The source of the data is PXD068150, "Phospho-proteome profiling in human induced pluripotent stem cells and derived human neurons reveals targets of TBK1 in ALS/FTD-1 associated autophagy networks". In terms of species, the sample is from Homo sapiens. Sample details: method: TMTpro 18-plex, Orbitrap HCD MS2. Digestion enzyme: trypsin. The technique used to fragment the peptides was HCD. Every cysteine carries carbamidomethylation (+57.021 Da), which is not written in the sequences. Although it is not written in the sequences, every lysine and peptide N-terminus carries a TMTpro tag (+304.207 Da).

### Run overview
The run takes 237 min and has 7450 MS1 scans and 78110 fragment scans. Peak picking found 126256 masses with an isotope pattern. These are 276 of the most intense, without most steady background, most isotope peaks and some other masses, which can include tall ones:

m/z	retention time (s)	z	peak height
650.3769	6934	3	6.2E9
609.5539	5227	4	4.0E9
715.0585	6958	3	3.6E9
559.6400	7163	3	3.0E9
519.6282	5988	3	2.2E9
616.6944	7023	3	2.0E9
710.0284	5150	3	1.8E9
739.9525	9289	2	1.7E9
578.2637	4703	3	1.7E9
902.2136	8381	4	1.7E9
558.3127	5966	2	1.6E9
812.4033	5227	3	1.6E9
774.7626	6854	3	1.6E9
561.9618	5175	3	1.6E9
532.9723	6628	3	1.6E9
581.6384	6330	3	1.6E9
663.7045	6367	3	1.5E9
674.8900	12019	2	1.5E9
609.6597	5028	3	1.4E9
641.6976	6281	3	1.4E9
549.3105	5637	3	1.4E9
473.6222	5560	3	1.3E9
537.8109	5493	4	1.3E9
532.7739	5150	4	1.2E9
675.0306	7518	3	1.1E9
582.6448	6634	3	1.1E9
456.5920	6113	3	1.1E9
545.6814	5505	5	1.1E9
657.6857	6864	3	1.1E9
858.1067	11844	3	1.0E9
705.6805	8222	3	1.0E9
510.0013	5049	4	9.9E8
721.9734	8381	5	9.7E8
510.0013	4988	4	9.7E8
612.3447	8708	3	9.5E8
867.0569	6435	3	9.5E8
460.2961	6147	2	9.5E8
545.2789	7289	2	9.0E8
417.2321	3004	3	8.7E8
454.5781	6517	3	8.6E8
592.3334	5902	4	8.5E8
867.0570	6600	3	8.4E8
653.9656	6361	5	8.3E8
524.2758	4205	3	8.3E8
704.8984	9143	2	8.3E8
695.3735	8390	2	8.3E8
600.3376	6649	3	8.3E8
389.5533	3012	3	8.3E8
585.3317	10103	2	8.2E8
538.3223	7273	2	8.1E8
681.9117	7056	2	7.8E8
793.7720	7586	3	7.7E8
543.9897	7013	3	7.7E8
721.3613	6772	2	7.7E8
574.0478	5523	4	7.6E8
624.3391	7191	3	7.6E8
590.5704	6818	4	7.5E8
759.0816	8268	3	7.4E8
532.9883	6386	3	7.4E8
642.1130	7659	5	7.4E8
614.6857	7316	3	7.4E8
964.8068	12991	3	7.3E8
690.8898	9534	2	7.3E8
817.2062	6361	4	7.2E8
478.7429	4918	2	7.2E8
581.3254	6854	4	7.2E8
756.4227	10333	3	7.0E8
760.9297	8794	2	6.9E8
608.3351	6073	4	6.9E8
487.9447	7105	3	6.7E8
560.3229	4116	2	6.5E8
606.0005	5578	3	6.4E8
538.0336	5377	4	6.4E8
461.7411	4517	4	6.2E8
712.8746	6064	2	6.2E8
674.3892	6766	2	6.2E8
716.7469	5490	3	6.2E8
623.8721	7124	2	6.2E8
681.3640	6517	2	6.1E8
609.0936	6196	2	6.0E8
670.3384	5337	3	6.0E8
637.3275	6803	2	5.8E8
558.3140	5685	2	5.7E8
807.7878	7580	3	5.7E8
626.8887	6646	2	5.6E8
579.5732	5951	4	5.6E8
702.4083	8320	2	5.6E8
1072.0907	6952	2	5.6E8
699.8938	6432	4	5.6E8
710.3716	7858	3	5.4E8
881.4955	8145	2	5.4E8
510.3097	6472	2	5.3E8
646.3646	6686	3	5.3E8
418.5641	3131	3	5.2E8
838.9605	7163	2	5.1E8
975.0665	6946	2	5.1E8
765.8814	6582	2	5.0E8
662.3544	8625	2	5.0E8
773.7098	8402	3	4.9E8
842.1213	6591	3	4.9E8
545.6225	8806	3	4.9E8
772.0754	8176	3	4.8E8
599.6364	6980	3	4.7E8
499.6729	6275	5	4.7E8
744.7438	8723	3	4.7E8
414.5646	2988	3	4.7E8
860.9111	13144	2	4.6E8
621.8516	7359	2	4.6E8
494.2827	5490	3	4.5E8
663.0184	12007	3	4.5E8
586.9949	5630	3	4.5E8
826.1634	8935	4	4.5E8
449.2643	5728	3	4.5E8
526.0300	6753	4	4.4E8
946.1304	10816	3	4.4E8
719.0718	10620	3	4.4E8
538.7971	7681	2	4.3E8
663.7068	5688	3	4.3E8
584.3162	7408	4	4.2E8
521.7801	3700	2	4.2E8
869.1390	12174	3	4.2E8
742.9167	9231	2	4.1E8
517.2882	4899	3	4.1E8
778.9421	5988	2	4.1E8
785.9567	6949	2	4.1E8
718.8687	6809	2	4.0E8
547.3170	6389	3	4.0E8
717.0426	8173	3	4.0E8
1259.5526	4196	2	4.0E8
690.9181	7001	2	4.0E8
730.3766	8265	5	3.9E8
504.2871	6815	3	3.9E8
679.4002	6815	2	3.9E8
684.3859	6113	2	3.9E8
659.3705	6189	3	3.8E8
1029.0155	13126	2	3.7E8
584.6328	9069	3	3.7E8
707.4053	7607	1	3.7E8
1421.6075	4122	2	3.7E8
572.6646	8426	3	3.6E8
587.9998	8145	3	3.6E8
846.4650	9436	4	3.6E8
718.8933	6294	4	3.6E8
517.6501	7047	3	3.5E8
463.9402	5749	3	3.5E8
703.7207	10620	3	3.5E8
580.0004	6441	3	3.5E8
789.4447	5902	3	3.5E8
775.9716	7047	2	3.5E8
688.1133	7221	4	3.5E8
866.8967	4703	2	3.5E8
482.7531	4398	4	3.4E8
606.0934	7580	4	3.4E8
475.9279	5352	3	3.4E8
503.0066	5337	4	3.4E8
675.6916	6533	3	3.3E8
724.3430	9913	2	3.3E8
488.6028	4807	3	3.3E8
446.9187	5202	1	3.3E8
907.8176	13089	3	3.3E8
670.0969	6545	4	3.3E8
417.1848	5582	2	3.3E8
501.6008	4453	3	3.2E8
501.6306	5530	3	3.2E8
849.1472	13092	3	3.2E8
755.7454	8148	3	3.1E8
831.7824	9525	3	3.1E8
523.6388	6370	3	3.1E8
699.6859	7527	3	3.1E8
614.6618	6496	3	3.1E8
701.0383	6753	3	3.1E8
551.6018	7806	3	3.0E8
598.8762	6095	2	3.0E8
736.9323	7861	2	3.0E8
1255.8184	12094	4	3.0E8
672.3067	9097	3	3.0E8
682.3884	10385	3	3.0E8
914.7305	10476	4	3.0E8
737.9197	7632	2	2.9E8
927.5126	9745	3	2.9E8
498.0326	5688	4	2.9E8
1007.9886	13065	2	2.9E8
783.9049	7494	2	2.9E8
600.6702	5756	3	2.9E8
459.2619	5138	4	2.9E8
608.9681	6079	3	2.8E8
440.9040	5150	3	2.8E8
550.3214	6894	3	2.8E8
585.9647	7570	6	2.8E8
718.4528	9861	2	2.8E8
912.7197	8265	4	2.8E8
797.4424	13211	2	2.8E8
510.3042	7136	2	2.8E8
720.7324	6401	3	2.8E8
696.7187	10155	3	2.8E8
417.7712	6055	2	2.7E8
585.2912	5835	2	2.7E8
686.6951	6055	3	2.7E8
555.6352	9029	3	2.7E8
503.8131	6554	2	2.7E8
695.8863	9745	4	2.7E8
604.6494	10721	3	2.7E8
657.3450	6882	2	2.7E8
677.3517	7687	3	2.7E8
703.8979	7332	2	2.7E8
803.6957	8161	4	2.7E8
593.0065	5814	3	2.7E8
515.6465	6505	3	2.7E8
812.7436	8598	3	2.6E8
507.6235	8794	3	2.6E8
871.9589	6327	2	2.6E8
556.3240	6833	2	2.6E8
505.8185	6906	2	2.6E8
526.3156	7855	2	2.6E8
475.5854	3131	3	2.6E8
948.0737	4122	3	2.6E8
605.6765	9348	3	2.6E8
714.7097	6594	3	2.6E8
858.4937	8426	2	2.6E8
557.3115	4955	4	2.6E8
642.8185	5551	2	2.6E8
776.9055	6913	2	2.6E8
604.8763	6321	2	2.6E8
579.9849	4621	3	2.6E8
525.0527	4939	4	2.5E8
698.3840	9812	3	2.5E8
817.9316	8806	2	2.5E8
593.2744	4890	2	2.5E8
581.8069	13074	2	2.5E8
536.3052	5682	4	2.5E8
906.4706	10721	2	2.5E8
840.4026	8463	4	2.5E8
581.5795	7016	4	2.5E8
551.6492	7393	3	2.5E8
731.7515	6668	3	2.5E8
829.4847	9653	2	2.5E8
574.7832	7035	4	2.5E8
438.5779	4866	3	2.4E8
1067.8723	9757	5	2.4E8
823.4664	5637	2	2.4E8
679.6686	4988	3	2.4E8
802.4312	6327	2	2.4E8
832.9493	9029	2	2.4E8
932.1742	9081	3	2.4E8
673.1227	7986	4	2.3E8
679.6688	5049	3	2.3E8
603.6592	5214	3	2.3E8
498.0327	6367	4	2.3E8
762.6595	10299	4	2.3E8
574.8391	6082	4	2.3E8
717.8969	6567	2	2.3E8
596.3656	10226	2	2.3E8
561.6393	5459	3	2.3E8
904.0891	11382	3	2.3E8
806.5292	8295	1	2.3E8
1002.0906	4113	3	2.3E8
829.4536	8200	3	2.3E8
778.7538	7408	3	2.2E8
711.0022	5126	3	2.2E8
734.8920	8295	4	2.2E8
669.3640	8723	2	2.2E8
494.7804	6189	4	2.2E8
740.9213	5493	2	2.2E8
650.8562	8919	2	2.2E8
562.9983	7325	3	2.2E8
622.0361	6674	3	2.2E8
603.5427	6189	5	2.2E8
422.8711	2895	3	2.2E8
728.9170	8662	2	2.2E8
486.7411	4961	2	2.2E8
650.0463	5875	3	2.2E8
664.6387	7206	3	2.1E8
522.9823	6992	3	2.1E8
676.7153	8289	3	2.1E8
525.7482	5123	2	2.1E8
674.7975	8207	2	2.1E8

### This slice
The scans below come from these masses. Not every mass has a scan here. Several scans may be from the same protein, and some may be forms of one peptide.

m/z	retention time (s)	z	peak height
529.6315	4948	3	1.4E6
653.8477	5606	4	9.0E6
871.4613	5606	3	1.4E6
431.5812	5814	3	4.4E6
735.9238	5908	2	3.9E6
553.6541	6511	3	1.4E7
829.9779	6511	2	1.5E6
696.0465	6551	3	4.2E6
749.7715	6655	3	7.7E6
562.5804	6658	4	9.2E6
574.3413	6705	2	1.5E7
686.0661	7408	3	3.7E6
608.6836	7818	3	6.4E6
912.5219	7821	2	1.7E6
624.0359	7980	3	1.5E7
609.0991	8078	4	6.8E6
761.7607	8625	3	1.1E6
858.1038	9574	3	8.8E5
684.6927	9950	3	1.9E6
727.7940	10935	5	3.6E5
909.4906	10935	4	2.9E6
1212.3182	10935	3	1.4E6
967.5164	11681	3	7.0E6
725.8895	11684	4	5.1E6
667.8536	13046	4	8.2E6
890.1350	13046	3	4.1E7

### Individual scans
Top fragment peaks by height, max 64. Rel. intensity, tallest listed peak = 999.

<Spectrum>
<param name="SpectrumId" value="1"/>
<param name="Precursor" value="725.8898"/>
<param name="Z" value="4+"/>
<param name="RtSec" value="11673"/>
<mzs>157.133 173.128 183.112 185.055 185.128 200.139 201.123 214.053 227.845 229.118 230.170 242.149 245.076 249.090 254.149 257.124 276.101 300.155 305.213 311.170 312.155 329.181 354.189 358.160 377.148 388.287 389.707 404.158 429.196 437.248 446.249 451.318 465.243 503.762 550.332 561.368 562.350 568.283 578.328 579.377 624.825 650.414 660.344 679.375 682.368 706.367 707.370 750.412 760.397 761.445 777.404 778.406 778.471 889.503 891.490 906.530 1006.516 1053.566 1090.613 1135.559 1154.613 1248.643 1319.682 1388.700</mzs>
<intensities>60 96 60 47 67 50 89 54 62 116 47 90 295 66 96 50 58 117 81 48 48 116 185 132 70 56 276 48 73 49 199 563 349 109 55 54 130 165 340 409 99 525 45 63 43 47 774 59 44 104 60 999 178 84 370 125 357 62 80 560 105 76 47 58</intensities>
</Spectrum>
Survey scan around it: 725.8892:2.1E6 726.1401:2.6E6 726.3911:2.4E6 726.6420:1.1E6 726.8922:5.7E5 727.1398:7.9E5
Proposed peptides:
1. CIEALDELASLQVTM(+15.99)QQAQK	secure
Source protein: PC4 and SFRS1-interacting protein (PSIP1, O75475)
Fragment ions:
157.13: int. AL-CO
173.13: int. SL-CO
183.11: int. SL-H2O
185.13: int. AL
201.12: int. SL
229.12: int. LD
242.15: int. LQ
245.08: int. DE
249.09: int. TM(+15.99)
257.12: int. QQ
276.10: int. M(+15.99)Q
300.16: int. ALD
305.21: whole tag
311.17: int. SLQ-H2O
329.18: int. SLQ
358.16: int. LDE
377.15: int. TM(+15.99)Q
404.16: int. M(+15.99)QQ
429.20: int. EALD
437.25: a1
451.32: y1
465.24: b1
550.33: a2
561.37: y2-H2O
562.35: y2-NH3
578.33: b2
579.38: y2
650.41: y3
679.38: a3
682.37: y9-H2O++
707.37: b3
750.41: a4
760.40: b4-H2O
761.45: y4-NH3
778.41: b4
778.47: y4
889.50: y5-NH3
891.49: b5
906.53: y5
1006.52: b6
1053.57: y6
1090.61: y7-CH4SO
1135.56: b7
1154.61: y7
1248.64: b8
1319.68: b9
1388.70: b10-H2O

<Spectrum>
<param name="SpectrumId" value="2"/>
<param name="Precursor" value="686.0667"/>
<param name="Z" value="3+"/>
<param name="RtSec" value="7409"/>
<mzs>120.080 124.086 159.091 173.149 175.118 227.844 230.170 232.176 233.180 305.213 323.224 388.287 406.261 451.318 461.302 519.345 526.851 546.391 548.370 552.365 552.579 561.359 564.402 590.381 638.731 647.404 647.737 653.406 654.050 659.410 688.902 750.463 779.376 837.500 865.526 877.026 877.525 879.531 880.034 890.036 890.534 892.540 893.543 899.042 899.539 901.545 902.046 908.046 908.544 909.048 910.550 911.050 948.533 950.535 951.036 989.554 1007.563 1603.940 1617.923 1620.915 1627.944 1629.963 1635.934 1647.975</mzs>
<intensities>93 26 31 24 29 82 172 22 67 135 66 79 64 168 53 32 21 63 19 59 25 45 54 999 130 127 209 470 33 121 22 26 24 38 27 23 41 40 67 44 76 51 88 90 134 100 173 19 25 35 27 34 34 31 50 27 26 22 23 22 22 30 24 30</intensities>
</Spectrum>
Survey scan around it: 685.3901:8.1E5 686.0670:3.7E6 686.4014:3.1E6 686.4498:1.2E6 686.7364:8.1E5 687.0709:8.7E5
Proposed peptides:
1. TIKTS(+79.97)SGEIK	probable
Source protein: Zinc finger protein 532 (ZNF532, Q9HCE3) (or a close relative)
Fragment ions:
305.21: whole tag
406.26: b1
451.32: y1
519.35: b2
526.85: b4++
546.39: y2-H2O
561.36: b5-H3PO4++
564.40: y2
653.41: parent-H3PO4+++
750.46: y4
837.50: y5
1007.56: y7-H3PO4

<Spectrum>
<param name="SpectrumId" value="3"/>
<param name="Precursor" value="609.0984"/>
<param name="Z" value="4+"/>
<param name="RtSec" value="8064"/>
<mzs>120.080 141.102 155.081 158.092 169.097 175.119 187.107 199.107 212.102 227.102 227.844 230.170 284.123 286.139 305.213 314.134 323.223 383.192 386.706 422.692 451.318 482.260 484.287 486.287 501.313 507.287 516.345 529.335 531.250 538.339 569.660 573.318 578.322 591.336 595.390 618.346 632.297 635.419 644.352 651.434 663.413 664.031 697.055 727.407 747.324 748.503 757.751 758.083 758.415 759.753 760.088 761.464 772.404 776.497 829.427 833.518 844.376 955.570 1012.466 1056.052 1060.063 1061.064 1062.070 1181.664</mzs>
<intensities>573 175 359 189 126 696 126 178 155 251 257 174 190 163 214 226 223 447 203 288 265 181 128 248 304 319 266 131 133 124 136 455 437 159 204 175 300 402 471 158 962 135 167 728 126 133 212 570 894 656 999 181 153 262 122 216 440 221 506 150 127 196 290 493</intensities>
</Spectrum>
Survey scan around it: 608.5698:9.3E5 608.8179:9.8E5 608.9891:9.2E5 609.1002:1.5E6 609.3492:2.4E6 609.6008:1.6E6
Proposed peptides:
1. DDKERPPFIPEGVVAR	probable
Source protein: GTP-binding protein 4 (GTPBP4, Q9BZE4)
Fragment ions:
120.08: immonium F
158.09: y1-NH3
175.12: y1
284.12: int. PEG
286.14: int. EGV
305.21: whole tag
383.19: int. PEGV
482.26: int. PEGVV
484.29: b3++
501.31: y5
569.66: b9+++
591.34: y11++
618.35: b5-NH3++
664.03: b12+++
697.06: b13+++
727.41: y7
1181.66: y11

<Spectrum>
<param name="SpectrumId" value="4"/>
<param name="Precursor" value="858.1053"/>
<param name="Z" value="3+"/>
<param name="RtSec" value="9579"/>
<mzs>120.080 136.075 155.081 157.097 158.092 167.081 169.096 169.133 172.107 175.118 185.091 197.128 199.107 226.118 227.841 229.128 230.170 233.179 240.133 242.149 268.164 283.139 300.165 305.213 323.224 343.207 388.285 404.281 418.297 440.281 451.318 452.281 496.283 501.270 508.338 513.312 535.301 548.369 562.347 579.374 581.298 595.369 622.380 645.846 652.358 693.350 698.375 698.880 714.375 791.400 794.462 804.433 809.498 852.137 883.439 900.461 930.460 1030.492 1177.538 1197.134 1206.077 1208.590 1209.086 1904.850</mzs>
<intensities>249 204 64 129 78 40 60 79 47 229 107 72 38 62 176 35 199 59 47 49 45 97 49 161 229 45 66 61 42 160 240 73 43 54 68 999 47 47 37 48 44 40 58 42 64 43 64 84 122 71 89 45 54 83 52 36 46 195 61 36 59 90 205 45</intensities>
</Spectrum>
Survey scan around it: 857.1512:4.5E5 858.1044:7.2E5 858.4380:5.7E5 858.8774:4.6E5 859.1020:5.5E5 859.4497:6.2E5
Proposed peptides:
1. FFDANYDGKDYDPVAAR	probable
Source protein: Microtubule-associated protein RP/EB family member 1 (MAPRE1, Q15691)
Fragment ions:
120.08: immonium F
136.08: immonium Y
158.09: y1-NH3
175.12: y1
229.13: y2-NH3
242.15: int. VAA
268.16: int. PVA
300.17: y3-NH3
305.21: whole tag
452.28: b1
496.28: y5-NH3
513.31: y5
698.38: y10++
698.88: y10++ 13C
714.38: b3
791.40: y7
1030.49: b12++
1177.54: b7

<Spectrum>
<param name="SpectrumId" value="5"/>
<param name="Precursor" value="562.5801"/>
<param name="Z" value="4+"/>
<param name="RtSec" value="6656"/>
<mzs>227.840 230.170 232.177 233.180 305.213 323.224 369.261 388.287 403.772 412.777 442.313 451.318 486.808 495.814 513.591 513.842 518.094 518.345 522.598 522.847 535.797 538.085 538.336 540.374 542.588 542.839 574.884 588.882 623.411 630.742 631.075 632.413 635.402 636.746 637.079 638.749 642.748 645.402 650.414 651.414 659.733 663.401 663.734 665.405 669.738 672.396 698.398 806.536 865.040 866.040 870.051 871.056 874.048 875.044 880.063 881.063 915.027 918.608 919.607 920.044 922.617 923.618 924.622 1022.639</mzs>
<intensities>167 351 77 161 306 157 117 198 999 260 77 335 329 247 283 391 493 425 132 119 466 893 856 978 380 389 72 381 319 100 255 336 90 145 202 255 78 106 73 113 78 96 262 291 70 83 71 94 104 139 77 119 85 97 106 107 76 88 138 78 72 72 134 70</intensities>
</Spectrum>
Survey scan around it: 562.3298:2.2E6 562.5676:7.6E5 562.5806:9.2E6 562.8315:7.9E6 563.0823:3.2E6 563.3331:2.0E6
Proposed peptides:
1. KS(+79.97)PS(+79.97)PVKK	secure
Source protein: Zinc finger protein 532 (ZNF532, Q9HCE3)
Fragment ions:
305.21: whole tag
369.26: b1++
403.77: b2-H3PO4++
442.31: y2++
451.32: y1
535.80: b4-H3PO4++
538.09: parent-H3PO4++++
538.34: parent-H3PO4++++ 13C
540.37: y4++
574.88: y5-H3PO4++
623.41: y6-H3PO4++
672.40: y6++
806.54: b2-H3PO4

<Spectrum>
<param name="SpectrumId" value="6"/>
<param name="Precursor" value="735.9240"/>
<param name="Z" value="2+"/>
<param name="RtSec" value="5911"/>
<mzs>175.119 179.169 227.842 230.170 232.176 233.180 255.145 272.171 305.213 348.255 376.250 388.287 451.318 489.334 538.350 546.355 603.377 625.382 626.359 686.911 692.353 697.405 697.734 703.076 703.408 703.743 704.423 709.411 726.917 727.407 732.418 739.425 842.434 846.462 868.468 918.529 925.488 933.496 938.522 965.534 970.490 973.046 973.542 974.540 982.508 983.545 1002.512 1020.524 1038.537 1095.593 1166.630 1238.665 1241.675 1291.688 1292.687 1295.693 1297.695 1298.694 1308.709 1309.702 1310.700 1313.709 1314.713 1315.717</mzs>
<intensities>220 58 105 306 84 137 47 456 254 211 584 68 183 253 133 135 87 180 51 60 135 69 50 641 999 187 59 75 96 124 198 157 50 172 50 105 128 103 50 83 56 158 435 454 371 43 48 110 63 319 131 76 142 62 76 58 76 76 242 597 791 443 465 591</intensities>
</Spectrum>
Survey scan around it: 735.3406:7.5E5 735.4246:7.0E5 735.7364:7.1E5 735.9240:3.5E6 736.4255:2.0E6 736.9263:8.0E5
Proposed peptides:
1. ALGGENSSK	secure
Source protein: Zinc finger protein 532 (ZNF532, Q9HCE3)
Fragment ions:
305.21: whole tag
348.26: a1
376.25: b1
451.32: y1
489.33: b2
538.35: y2
546.36: b3
603.38: b4
625.38: y3
704.42: a5
726.92: parent-H2O++
727.41: parent-NH3++
732.42: b5
739.43: y4
846.46: b6
868.47: y5
925.49: y6
933.50: b7
982.51: y7
1002.51: b8-H2O
1020.52: b8
1095.59: y8

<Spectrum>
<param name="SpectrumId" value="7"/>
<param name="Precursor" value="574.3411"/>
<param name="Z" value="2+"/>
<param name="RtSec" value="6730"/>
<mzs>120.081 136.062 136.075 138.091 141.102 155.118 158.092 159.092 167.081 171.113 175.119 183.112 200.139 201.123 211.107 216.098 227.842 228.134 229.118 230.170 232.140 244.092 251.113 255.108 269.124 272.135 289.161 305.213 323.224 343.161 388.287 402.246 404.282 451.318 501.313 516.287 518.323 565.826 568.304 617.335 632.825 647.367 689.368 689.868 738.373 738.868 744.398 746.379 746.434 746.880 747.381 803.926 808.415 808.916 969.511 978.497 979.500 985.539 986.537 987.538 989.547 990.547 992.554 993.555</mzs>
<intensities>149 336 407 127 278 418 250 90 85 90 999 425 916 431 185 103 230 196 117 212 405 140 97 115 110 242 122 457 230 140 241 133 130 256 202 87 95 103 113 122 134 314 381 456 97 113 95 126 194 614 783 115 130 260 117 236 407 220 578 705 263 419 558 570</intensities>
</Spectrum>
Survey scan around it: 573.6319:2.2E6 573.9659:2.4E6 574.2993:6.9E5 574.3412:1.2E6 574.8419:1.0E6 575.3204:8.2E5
Proposed peptides:
1. VNEVLNR	secure
Source protein: GTP-binding protein 4 (GTPBP4, Q9BZE4)
Fragment ions:
158.09: y1-NH3
175.12: y1
272.14: y2-NH3
289.16: y2
305.21: whole tag
402.25: y3
404.28: b1
501.31: y4
518.32: b2
565.83: parent-NH3++
647.37: b3
744.40: y6
746.43: b4

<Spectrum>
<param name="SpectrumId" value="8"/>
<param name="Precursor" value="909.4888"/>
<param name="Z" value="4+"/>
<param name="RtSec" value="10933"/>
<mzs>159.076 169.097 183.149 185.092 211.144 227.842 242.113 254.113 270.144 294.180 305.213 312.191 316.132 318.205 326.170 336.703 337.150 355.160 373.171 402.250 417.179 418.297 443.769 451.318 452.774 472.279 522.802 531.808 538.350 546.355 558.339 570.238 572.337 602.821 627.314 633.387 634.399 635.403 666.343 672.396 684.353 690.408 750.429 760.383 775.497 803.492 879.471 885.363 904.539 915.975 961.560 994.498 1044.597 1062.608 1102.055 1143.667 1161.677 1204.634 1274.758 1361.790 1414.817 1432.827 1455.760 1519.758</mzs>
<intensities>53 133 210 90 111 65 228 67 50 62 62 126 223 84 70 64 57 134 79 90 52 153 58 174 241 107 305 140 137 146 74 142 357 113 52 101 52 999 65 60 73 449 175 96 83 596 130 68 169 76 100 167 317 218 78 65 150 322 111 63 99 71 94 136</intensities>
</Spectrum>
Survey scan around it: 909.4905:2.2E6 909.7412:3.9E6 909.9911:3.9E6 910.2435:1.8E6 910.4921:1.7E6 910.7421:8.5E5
Proposed peptides:
1. IQSGITGTVISAPSSTPITPAM(+15.99)PLDEDPSK	secure
Source protein: Zinc finger protein 532 (ZNF532, Q9HCE3)
Fragment ions:
159.08: int. TG
169.10: int. AP
183.15: int. PI-CO
185.09: int. PS
211.14: int. PI
270.14: int. TPA
294.18: int. TPI-H2O
305.21: whole tag
312.19: int. TPI
316.13: int. PAM(+15.99)
318.21: y3++
326.17: int. PLD
373.17: int. PSST
417.18: int. TPAM(+15.99)
418.30: b1
451.32: y1
538.35: y2
546.36: b2
570.24: int. PLDED
602.82: y8++
627.31: int. PITPAM(+15.99)
633.39: b3
635.40: y3
672.40: b4-H2O
690.41: b4
750.43: y4
760.38: y11++
775.50: a5
803.49: b5
879.47: y5
904.54: b6
915.98: y14++
961.56: b7
994.50: y6
1044.60: b8-H2O
1062.61: b8
1102.06: y18++
1143.67: b9-H2O
1161.68: b9
1204.63: y8
1274.76: b10
1361.79: b11
1414.82: b12-H2O
1432.83: b12
1455.76: y11-CH4SO
1519.76: y11

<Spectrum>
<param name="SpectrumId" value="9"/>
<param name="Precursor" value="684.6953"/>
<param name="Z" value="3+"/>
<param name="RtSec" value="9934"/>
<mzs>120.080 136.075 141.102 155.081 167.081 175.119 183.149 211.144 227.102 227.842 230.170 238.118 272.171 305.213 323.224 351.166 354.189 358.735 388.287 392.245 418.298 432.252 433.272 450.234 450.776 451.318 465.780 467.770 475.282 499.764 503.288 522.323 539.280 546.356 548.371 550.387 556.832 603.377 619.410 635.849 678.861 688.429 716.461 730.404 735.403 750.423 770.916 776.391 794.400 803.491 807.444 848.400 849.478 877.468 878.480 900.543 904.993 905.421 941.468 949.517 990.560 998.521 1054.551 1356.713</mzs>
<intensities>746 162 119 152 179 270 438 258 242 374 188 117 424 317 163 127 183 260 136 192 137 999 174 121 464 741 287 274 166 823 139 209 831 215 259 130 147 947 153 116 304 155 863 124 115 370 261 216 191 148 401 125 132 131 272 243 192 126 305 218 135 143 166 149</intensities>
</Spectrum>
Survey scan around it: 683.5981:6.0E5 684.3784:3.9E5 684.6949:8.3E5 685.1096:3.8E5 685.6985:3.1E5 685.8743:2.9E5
Proposed peptides:
1. SM(+15.99)PASFLPPSS(+79.97)VK	probable
2. SM(+15.99)PASFLPPS(+79.97)SVK	outside chance
The doubt is over which residue is modified.
Source protein: Squalene monooxygenase (SQLE, Q14534)
Fragment ions, assuming the first:
120.08: immonium F
305.21: whole tag
392.25: b1
450.78: y6-H3PO4++
451.32: y1
475.28: b2-CH4SO
499.76: y6++
539.28: b2
550.39: y2
619.41: y3-H3PO4
730.40: b5-CH4SO
776.39: b5-H2O
794.40: b5
803.49: y5-H3PO4
877.47: b6-CH4SO
900.54: y6-H3PO4
941.47: b6
990.56: b7-CH4SO
998.52: y6
1054.55: b7

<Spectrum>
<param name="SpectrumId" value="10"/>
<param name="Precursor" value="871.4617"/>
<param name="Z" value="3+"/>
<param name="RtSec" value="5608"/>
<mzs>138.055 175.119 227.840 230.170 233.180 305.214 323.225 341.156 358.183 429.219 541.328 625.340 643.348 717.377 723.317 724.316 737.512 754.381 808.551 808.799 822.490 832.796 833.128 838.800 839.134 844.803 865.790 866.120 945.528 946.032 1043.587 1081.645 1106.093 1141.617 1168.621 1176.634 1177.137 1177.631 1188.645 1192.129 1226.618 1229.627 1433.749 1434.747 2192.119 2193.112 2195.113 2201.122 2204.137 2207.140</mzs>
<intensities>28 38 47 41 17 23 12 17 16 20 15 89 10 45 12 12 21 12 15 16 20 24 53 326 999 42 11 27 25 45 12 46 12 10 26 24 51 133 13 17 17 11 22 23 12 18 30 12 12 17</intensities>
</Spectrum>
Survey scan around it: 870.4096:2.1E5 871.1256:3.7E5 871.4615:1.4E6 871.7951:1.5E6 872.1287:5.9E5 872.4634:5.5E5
Proposed peptides:
1. KAASDSCKEPVANS(+79.97)R	secure
Source protein: Zinc finger protein 532 (ZNF532, Q9HCE3)
Fragment ions:
175.12: y1
305.21: whole tag
358.18: y3-H3PO4
429.22: y4-H3PO4
541.33: b5++
625.34: y6-H3PO4
717.38: y10-H3PO4++
723.32: y6
737.51: b1
754.38: y7-H3PO4
808.55: b2
838.80: parent-H3PO4+++
865.79: parent-NH3+++
866.12: parent-NH3+++ 13C
945.53: b9++
946.03: b9++ 13C
1043.59: b11++
1081.65: b5
1433.75: y10-H3PO4
1434.75: y10-H3PO4 13C

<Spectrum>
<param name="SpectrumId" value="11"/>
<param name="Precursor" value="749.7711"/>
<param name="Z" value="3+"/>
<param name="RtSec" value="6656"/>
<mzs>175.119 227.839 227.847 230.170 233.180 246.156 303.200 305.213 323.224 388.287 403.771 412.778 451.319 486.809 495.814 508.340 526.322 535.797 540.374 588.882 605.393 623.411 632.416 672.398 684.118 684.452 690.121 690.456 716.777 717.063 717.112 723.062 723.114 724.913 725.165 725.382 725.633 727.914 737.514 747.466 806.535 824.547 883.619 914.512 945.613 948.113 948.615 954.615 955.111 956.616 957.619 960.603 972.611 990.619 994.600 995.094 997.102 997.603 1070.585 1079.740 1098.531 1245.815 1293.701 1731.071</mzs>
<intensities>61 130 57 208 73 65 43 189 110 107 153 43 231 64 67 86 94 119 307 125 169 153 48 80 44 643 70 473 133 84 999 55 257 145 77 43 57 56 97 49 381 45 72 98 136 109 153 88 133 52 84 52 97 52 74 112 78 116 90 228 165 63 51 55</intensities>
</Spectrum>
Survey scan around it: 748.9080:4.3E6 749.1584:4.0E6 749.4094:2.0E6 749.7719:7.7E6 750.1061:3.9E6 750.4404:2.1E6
Same neutral mass as scan 5, at another charge and at about the same time. Shared peaks include that scan's y1, y4++ and y6++.
Proposed peptides:
1. KS(+79.97)PS(+79.97)PVKK	secure
Source protein: Zinc finger protein 532 (ZNF532, Q9HCE3)
Fragment ions:
305.21: whole tag
403.77: b2-H3PO4++
451.32: y1
535.80: b4-H3PO4++
540.37: y4++
623.41: y6-H3PO4++
672.40: y6++
717.11: parent-H3PO4+++
737.51: b1
806.54: b2-H3PO4
883.62: y2
1070.59: b4-H3PO4
1079.74: y4
1245.82: y6-H3PO4

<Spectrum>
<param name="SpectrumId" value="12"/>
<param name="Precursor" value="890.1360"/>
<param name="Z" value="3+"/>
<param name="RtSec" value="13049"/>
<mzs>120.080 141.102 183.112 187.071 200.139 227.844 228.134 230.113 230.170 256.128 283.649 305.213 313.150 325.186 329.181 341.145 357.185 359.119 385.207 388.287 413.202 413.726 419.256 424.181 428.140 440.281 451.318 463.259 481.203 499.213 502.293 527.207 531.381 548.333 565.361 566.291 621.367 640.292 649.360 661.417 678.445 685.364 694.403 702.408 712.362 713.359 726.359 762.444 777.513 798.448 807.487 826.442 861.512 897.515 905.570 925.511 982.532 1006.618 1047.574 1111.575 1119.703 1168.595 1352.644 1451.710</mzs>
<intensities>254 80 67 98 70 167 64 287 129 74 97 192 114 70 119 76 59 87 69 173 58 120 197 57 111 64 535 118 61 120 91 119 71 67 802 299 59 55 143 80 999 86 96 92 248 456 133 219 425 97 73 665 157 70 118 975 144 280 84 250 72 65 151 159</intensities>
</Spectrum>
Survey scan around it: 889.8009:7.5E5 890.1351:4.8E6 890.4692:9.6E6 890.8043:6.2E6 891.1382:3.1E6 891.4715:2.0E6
Proposed peptides:
1. NM(+15.99)FLVGEGDS(+79.97)VITQVLNK	secure
Source protein: PC4 and SFRS1-interacting protein (PSIP1, O75475)
Fragment ions:
120.08: immonium F
187.07: int. GE
200.14: int. QV-CO
228.13: int. QV
230.11: int. TQ
305.21: whole tag
329.18: int. TQV
359.12: int. GEGD
419.26: b1
451.32: y1
481.20: int. S(+79.97)VIT
502.29: b2-CH4SO
548.33: y2-NH3
565.36: y2
566.29: b2
649.36: b3-CH4SO
661.42: y3-NH3
678.45: y3
685.36: a3
713.36: b3
762.44: b4-CH4SO
777.51: y4
798.45: a4
826.44: b4
861.51: b5-CH4SO
897.52: a5
905.57: y5
925.51: b5
982.53: b6
1006.62: y6
1047.57: b7-CH4SO
1111.58: b7
1119.70: y7
1168.60: b8
1352.64: b10-H3PO4
1451.71: b11-H3PO4

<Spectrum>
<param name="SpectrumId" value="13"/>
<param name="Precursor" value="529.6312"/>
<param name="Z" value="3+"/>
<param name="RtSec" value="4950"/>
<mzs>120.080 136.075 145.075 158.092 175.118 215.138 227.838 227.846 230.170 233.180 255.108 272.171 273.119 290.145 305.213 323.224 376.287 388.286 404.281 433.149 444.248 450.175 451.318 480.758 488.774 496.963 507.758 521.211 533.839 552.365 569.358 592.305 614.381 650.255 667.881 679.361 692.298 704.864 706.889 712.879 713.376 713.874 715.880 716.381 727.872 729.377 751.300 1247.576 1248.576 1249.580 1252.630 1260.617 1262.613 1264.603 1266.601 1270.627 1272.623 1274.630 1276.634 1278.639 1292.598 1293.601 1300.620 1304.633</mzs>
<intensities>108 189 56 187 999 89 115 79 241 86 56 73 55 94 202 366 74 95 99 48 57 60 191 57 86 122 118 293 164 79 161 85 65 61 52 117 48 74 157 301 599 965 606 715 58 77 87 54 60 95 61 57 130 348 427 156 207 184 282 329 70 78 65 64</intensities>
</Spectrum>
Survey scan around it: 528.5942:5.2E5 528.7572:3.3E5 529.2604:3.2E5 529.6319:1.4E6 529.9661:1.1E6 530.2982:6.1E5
Proposed peptides:
1. VKTEACDR	secure
Source protein: GTP-binding protein 4 (GTPBP4, Q9BZE4)
Fragment ions:
158.09: y1-NH3
175.12: y1
273.12: y2-NH3
290.15: y2
305.21: whole tag
376.29: a1
404.28: b1
433.15: y3-NH3
450.18: y3
521.21: y4
533.84: b4++
569.36: b5++
592.31: y7++
650.26: y5
706.89: b7++
751.30: y6

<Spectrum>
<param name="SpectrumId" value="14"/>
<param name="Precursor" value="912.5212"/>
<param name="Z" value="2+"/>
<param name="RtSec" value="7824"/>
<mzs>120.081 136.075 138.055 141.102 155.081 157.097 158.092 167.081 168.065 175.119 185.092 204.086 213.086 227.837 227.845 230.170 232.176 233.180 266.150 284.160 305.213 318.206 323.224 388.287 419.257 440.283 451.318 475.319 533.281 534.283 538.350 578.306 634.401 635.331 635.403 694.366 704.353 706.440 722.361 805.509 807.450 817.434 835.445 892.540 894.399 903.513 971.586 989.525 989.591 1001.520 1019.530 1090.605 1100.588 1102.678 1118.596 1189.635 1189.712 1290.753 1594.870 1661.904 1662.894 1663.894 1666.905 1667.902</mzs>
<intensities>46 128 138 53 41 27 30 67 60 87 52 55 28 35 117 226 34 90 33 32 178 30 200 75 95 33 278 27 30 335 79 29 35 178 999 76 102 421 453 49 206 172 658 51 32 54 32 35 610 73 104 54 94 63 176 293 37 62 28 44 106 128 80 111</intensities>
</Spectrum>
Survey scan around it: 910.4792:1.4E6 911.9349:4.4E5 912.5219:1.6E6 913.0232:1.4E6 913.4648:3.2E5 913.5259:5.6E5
Proposed peptides:
1. NDTSLPSVAPSK	secure
Source protein: Zinc finger protein 532 (ZNF532, Q9HCE3)
Fragment ions:
157.10: int. PS-CO
167.08: int. PS-H2O
185.09: int. PS
266.15: int. PSV-H2O
284.16: int. PSV
305.21: whole tag
419.26: b1
451.32: y1
534.28: b2
538.35: y2
635.33: b3
635.40: y3
694.37: a4
704.35: b4-H2O
706.44: y4
722.36: b4
805.51: y5
807.45: a5
817.43: b5-H2O
835.45: b5
892.54: y6
903.51: parent-H2O++
971.59: y7-H2O
989.59: y7
1001.52: b7-H2O
1019.53: b7
1090.61: a8
1100.59: b8-H2O
1102.68: y8
1118.60: b8
1189.64: b9
1189.71: y9
1290.75: y10

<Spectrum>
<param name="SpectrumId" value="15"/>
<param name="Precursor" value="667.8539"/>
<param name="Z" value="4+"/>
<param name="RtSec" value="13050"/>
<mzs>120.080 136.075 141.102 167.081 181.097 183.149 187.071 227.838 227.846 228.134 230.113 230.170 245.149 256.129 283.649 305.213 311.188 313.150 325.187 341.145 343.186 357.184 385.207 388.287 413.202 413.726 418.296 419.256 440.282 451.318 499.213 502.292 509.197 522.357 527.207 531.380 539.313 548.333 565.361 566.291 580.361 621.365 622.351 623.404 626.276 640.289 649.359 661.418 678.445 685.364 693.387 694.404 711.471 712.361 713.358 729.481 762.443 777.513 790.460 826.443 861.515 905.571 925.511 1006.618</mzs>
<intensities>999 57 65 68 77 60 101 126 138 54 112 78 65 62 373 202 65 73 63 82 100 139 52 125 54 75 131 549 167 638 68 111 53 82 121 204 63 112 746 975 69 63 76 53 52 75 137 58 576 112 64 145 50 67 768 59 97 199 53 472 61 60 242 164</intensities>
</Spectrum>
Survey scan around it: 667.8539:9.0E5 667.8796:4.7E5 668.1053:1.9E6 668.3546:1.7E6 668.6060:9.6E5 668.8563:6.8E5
Same neutral mass as scan 12, in a different charge state and at about the same time. Shared peaks include that scan's b4, b5, y1, y2, y3, y4, y5 and y6.
Proposed peptides:
1. NM(+15.99)FLVGEGDS(+79.97)VITQVLNK	secure
Source protein: PC4 and SFRS1-interacting protein (PSIP1, O75475)
Fragment ions:
120.08: immonium F
187.07: int. GE
228.13: int. QV
230.11: int. TQ
305.21: whole tag
419.26: b1
451.32: y1
502.29: b2-CH4SO
548.33: y2-NH3
565.36: y2
566.29: b2
649.36: b3-CH4SO
661.42: y3-NH3
678.45: y3
685.36: a3
693.39: y9++
713.36: b3
762.44: b4-CH4SO
777.51: y4
826.44: b4
861.52: b5-CH4SO
905.57: y5
925.51: b5
1006.62: y6

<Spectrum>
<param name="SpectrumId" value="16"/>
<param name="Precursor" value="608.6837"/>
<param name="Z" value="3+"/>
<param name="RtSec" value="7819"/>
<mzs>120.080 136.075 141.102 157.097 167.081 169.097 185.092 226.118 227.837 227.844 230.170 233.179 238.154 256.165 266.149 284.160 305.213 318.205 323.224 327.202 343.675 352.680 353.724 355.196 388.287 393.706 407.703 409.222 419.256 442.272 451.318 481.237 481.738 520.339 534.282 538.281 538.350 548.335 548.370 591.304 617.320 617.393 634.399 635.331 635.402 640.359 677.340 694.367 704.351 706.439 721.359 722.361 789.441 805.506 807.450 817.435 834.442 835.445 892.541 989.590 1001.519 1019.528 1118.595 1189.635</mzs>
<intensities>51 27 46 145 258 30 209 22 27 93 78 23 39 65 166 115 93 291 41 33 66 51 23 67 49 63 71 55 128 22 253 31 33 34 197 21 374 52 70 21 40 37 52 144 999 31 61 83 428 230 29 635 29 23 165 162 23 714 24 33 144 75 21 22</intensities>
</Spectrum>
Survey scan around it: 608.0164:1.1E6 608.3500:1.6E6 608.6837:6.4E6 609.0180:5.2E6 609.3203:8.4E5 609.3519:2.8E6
The same neutral mass as scan 14, in a different charge state and at about the same time. Recurring here: scan 14's b9, y1, y2, y3, y4, y5, y6 and y7.
Proposed peptides:
1. NDTSLPSVAPSK	secure
Source protein: Zinc finger protein 532 (ZNF532, Q9HCE3)
Fragment ions:
141.10: int. AP-CO
157.10: int. PS-CO
167.08: int. PS-H2O
169.10: int. AP
185.09: int. PS
266.15: int. PSV-H2O
284.16: int. PSV
305.21: whole tag
318.21: y3++
353.72: y4++
355.20: int. PSVA
419.26: b1
451.32: y1
520.34: y2-H2O
534.28: b2
538.35: y2
617.32: b3-H2O
617.39: y3-H2O
635.33: b3
635.40: y3
694.37: a4
704.35: b4-H2O
706.44: y4
722.36: b4
805.51: y5
807.45: a5
817.44: b5-H2O
835.45: b5
892.54: y6
989.59: y7
1001.52: b7-H2O
1019.53: b7
1118.60: b8
1189.64: b9

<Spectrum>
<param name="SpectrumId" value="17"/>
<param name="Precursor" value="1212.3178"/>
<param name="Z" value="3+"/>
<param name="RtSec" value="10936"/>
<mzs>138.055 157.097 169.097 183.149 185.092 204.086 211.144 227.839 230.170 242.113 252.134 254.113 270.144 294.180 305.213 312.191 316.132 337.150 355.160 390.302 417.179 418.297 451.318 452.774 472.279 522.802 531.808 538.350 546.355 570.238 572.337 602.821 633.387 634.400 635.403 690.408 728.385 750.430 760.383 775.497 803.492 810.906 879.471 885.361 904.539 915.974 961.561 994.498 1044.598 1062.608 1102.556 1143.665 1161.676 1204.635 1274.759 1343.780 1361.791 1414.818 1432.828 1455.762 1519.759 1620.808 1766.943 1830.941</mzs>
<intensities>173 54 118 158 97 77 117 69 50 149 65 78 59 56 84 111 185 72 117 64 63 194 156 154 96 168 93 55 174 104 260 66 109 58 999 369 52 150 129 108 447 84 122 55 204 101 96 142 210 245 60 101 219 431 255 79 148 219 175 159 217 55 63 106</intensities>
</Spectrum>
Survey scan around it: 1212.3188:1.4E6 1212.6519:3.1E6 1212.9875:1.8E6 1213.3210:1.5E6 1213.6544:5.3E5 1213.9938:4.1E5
Same neutral mass as scan 8, in a different charge state and at about the same time. The peaks in common include that scan's y4, y5, y6, y8, y8++, y11, y11++ and y14++.
Proposed peptides:
1. IQSGITGTVISAPSSTPITPAM(+15.99)PLDEDPSK	secure
Source protein: Zinc finger protein 532 (ZNF532, Q9HCE3)
Fragment ions:
157.10: int. PS-CO
169.10: int. AP
183.15: int. PI-CO
185.09: int. PS
211.14: int. PI
252.13: int. TPA-H2O
270.14: int. TPA
294.18: int. TPI-H2O
305.21: whole tag
312.19: int. TPI
316.13: int. PAM(+15.99)
390.30: a1
417.18: int. TPAM(+15.99)
418.30: b1
451.32: y1
538.35: y2
546.36: b2
570.24: int. PLDED
602.82: y8++
633.39: b3
635.40: y3
690.41: b4
728.39: y11-CH4SO++
750.43: y4
760.38: y11++
775.50: a5
803.49: b5
810.91: y12++
879.47: y5
904.54: b6
915.97: y14++
961.56: b7
994.50: y6
1044.60: b8-H2O
1062.61: b8
1143.67: b9-H2O
1161.68: b9
1204.64: y8
1274.76: b10
1343.78: b11-H2O
1361.79: b11
1414.82: b12-H2O
1432.83: b12
1455.76: y11-CH4SO
1519.76: y11
1620.81: y12
1766.94: y14-CH4SO
1830.94: y14

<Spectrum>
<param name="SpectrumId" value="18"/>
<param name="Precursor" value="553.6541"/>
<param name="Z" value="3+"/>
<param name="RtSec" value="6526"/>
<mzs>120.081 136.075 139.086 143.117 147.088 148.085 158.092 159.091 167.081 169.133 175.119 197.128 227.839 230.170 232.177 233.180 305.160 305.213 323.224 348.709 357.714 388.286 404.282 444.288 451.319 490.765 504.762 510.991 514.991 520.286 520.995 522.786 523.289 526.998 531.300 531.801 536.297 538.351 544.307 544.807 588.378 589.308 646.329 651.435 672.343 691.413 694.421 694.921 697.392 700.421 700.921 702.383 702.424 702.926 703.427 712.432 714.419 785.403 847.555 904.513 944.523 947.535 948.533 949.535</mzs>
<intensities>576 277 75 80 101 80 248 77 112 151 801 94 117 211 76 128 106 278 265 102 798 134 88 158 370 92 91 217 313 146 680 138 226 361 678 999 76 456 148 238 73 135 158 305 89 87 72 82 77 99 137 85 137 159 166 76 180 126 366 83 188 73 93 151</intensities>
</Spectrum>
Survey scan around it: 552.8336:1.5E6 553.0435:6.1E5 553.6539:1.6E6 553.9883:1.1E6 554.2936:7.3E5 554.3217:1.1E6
Proposed peptides:
1. RPSS(+79.97)PVISK	probable
2. RPS(+79.97)SPVISK	outside chance
The doubt is over which residue is modified.
Source protein: MAP7 domain-containing protein 2 (MAP7D2, Q96T17)
Fragment ions, assuming the first:
305.21: whole tag
357.71: b4-H3PO4++
451.32: y1
504.76: b6++
521.00: parent-H3PO4+++
538.35: y2
651.44: y3
714.42: b4-H3PO4
847.56: y5

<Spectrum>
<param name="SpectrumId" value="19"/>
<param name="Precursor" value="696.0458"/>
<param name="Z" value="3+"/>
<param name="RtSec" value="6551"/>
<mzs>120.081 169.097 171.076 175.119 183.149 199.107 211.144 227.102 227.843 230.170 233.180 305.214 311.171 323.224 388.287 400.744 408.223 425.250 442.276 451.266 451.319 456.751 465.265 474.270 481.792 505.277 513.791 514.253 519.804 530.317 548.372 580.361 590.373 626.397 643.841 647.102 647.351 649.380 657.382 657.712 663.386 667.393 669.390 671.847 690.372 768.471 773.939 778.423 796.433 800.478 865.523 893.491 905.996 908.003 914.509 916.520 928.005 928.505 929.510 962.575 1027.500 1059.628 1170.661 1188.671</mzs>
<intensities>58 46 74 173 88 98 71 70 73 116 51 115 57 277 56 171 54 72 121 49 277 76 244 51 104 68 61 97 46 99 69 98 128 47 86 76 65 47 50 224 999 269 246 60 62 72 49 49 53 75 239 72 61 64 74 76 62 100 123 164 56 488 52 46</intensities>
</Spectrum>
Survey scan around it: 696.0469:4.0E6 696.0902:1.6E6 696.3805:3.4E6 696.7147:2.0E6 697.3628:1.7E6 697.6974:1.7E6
Proposed peptides:
1. RRNS(+79.97)EPPPAAALPLGR	secure
Source protein: Innate immunity activator protein (INAVA, Q3KP66)
Fragment ions:
169.10: int. PA
175.12: y1
183.15: int. LP-CO
199.11: int. EP-CO
211.14: int. LP
227.10: int. EP
305.21: whole tag
311.17: int. PAAA
400.74: b4-H3PO4++
408.22: int. PPAAA
425.25: y4-NH3
442.28: y4
465.27: b5-H3PO4++
481.79: y10++
505.28: int. PPPAAA
513.79: b6-H3PO4++
514.25: b5++
530.32: y11++
626.40: y6
663.39: parent-H3PO4+++
690.37: parent-NH3+++
768.47: y8
773.94: b12-H3PO4++
800.48: b4-H3PO4
865.52: y9
928.01: b14++
928.51: b14++ 13C
962.58: y10
1027.50: b5
1059.63: y11
1170.66: y12-H2O
1188.67: y12

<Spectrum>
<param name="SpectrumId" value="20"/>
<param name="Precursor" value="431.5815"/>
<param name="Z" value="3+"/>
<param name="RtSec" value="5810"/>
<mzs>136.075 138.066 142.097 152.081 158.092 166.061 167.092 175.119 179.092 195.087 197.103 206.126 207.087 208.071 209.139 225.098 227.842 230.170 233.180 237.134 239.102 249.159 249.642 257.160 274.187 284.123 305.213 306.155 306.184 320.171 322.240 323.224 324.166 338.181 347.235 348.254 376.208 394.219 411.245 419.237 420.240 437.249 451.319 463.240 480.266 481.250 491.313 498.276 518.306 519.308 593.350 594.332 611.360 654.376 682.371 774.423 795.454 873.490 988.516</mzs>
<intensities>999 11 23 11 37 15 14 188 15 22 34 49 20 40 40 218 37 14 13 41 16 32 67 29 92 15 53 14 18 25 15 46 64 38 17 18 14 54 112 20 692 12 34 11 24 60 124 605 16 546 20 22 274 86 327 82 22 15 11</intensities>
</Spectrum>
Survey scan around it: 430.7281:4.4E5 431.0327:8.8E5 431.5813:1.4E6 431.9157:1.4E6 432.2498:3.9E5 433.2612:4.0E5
Proposed peptides:
1. DVYISHVR	secure
Source protein: Zinc finger protein 532 (ZNF532, Q9HCE3)
Fragment ions:
136.08: immonium Y
158.09: y1-NH3
175.12: y1
197.10: int. SH-CO
206.13: y3++
207.09: int. SH-H2O
209.14: int. HV-CO
225.10: int. SH
237.13: int. HV
249.64: y4++
257.16: y2-NH3
274.19: y2
305.21: whole tag
306.16: int. SHV-H2O
306.18: y5++
320.17: int. ISH-H2O
324.17: int. SHV
338.18: int. ISH
394.22: y3-NH3
411.25: y3
420.24: b1
437.25: y7++
480.27: y4-H2O
481.25: y4-NH3
491.31: a2
498.28: y4
519.31: b2
593.35: y5-H2O
594.33: y5-NH3
611.36: y5
654.38: a3
682.37: b3
774.42: y6
795.45: b4
873.49: y7

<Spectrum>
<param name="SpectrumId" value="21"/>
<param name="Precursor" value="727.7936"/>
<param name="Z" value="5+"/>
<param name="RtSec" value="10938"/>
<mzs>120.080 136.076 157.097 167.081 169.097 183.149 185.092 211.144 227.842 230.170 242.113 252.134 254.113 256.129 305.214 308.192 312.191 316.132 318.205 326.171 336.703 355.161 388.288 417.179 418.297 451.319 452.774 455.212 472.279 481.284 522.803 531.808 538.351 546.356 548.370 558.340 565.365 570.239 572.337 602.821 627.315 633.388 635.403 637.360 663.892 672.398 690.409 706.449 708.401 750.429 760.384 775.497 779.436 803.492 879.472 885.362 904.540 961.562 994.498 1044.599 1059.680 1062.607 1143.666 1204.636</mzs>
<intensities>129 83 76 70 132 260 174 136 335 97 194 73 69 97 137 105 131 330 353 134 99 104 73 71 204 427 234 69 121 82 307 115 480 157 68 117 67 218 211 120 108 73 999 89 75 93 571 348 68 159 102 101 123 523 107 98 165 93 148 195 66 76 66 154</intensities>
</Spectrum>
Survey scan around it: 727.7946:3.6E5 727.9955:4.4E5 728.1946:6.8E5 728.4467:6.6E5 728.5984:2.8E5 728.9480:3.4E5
Same neutral mass as scan 17, in a different charge state and at about the same time. Recurring here: that scan's y2, y3, y4, y5, y6, y8, y8++ and y11++.
Proposed peptides:
1. IQSGITGTVISAPSSTPITPAM(+15.99)PLDEDPSK	secure
Source protein: Zinc finger protein 532 (ZNF532, Q9HCE3)
Fragment ions:
157.10: int. PS-CO
167.08: int. PS-H2O
169.10: int. AP
183.15: int. PI-CO
185.09: int. PS
211.14: int. PI
256.13: int. SAP
305.21: whole tag
312.19: int. TPI
316.13: int. PAM(+15.99)
318.21: y3++
326.17: int. PLD
417.18: int. TPAM(+15.99)
418.30: b1
451.32: y1
455.21: int. PLDE
538.35: y2
546.36: b2
570.24: int. PLDED
602.82: y8++
627.32: int. PITPAM(+15.99)
633.39: b3
635.40: y3
672.40: b4-H2O
690.41: b4
750.43: y4
760.38: y11++
775.50: a5
803.49: b5
879.47: y5
904.54: b6
961.56: b7
994.50: y6
1044.60: b8-H2O
1062.61: b8
1143.67: b9-H2O
1204.64: y8

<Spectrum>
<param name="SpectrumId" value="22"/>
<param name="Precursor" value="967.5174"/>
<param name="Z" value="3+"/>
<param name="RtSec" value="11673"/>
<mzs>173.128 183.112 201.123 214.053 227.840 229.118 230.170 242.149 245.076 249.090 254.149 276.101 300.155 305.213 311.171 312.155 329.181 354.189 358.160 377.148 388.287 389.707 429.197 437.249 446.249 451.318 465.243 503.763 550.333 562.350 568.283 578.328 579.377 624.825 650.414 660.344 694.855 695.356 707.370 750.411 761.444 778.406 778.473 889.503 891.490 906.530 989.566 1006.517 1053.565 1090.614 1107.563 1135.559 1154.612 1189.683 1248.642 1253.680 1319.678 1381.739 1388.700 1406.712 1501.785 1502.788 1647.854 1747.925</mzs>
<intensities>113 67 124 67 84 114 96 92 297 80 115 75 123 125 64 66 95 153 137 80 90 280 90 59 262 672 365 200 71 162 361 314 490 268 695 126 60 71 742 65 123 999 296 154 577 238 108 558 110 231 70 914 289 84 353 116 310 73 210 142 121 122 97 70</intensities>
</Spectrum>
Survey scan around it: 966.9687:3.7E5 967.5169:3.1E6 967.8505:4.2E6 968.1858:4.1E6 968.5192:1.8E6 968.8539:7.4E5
Same neutral mass as scan 1, at another charge and at about the same time. The peaks in common include that scan's b9, y1, y2, y3, y4, y5, y6 and y7.
Proposed peptides:
1. CIEALDELASLQVTM(+15.99)QQAQK	secure
Source protein: PC4 and SFRS1-interacting protein (PSIP1, O75475)
Fragment ions:
173.13: int. SL-CO
183.11: int. SL-H2O
201.12: int. SL
229.12: int. LD
242.15: int. LQ
245.08: int. DE
249.09: int. TM(+15.99)
276.10: int. M(+15.99)Q
300.16: int. ALD
305.21: whole tag
311.17: int. SLQ-H2O
329.18: int. SLQ
358.16: int. LDE
377.15: int. TM(+15.99)Q
429.20: int. EALD
437.25: a1
451.32: y1
465.24: b1
550.33: a2
562.35: y2-NH3
578.33: b2
579.38: y2
650.41: y3
707.37: b3
750.41: a4
761.44: y4-NH3
778.41: b4
778.47: y4
889.50: y5-NH3
891.49: b5
906.53: y5
989.57: y6-CH4SO
1006.52: b6
1053.57: y6
1090.61: y7-CH4SO
1107.56: a7
1135.56: b7
1154.61: y7
1189.68: y8-CH4SO
1248.64: b8
1253.68: y8
1319.68: b9
1381.74: y9
1388.70: b10-H2O
1406.71: b10
1501.79: b11-H2O
1502.79: b11-H2O 13C
1647.85: b12

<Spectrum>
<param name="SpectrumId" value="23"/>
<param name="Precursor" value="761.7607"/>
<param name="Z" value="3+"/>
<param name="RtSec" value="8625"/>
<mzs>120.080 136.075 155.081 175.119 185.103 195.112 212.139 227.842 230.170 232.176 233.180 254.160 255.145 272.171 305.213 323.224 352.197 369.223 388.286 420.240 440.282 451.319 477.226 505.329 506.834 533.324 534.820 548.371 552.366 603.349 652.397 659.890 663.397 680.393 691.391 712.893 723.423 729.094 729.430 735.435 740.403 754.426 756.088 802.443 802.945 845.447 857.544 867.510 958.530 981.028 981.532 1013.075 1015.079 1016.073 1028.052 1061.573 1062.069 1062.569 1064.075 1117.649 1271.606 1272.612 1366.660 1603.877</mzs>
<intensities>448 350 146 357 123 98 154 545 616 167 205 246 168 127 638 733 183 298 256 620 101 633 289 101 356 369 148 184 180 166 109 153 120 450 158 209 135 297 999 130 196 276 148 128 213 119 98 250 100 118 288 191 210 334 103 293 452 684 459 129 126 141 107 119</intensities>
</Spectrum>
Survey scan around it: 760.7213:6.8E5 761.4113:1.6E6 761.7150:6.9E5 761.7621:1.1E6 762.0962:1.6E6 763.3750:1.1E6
Proposed peptides:
1. DIFPYSEN(+0.98)KEK	secure
Source protein: PC4 and SFRS1-interacting protein (PSIP1, O75475)
Fragment ions:
120.08: immonium F
136.08: immonium Y
305.21: whole tag
420.24: b1
451.32: y1
505.33: a2
506.83: y3++
533.32: b2
652.40: a3
680.39: b3
756.09: parent-NH3+++
802.44: y8++
802.95: y8++ 13C
1271.61: b8
1272.61: b8 13C
1603.88: y8

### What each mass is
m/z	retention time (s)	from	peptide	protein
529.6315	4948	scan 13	VKTEACDR	GTPBP4
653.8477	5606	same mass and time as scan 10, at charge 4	KAASDSCKEPVANS(+79.97)R	ZNF532
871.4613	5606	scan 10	KAASDSCKEPVANS(+79.97)R	ZNF532
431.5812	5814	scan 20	DVYISHVR	ZNF532
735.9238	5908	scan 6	ALGGENSSK	ZNF532
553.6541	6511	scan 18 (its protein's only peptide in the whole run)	RPSS(+79.97)PVISK (site uncertain)	MAP7D2 (rests on one peptide)
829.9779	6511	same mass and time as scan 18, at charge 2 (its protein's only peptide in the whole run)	RPSS(+79.97)PVISK (site uncertain)	MAP7D2 (rests on one peptide)
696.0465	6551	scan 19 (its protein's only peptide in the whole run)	RRNS(+79.97)EPPPAAALPLGR	INAVA (rests on one peptide)
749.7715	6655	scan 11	KS(+79.97)PS(+79.97)PVKK	ZNF532
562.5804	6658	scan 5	KS(+79.97)PS(+79.97)PVKK	ZNF532
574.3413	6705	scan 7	VNEVLNR	GTPBP4
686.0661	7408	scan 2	TIKTS(+79.97)SGEIK	ZNF532 (or a close relative)
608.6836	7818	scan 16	NDTSLPSVAPSK	ZNF532
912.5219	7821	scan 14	NDTSLPSVAPSK	ZNF532
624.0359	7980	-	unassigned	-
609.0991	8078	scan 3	DDKERPPFIPEGVVAR	GTPBP4
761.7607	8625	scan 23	DIFPYSEN(+0.98)KEK	PSIP1
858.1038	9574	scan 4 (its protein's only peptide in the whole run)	FFDANYDGKDYDPVAAR	MAPRE1 (rests on one peptide)
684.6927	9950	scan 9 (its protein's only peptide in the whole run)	SM(+15.99)PASFLPPSS(+79.97)VK (site uncertain)	SQLE (rests on one peptide)
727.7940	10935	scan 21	IQSGITGTVISAPSSTPITPAM(+15.99)PLDEDPSK	ZNF532
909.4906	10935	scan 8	IQSGITGTVISAPSSTPITPAM(+15.99)PLDEDPSK	ZNF532
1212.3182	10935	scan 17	IQSGITGTVISAPSSTPITPAM(+15.99)PLDEDPSK	ZNF532
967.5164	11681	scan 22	CIEALDELASLQVTM(+15.99)QQAQK	PSIP1
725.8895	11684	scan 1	CIEALDELASLQVTM(+15.99)QQAQK	PSIP1
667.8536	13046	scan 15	NM(+15.99)FLVGEGDS(+79.97)VITQVLNK	PSIP1
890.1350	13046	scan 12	NM(+15.99)FLVGEGDS(+79.97)VITQVLNK	PSIP1

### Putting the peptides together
- Scans 1, 12, 15, 22 and 23: 3 peptides of PC4 and SFRS1-interacting protein (PSIP1, O75475). These scans cover residues 57-67, 373-392 and 425-442 of its 530 residues.
- Scans 2, 5, 6, 8, 10, 11, 14, 16, 17, 20 and 21: 7 peptides of Zinc finger protein 532 (ZNF532, Q9HCE3). These scans cover residues 178-186, 249-260, 281-295, 365-374, 719-748, 1006-1013 and 1038-1045 of its 1301 residues. 1 of the peptides could also come from a close relative.
- Scans 3, 7 and 13: 3 peptides of GTP-binding protein 4 (GTPBP4, Q9BZE4). These scans cover residues 331-338, 353-359 and 369-384 of its 634 residues.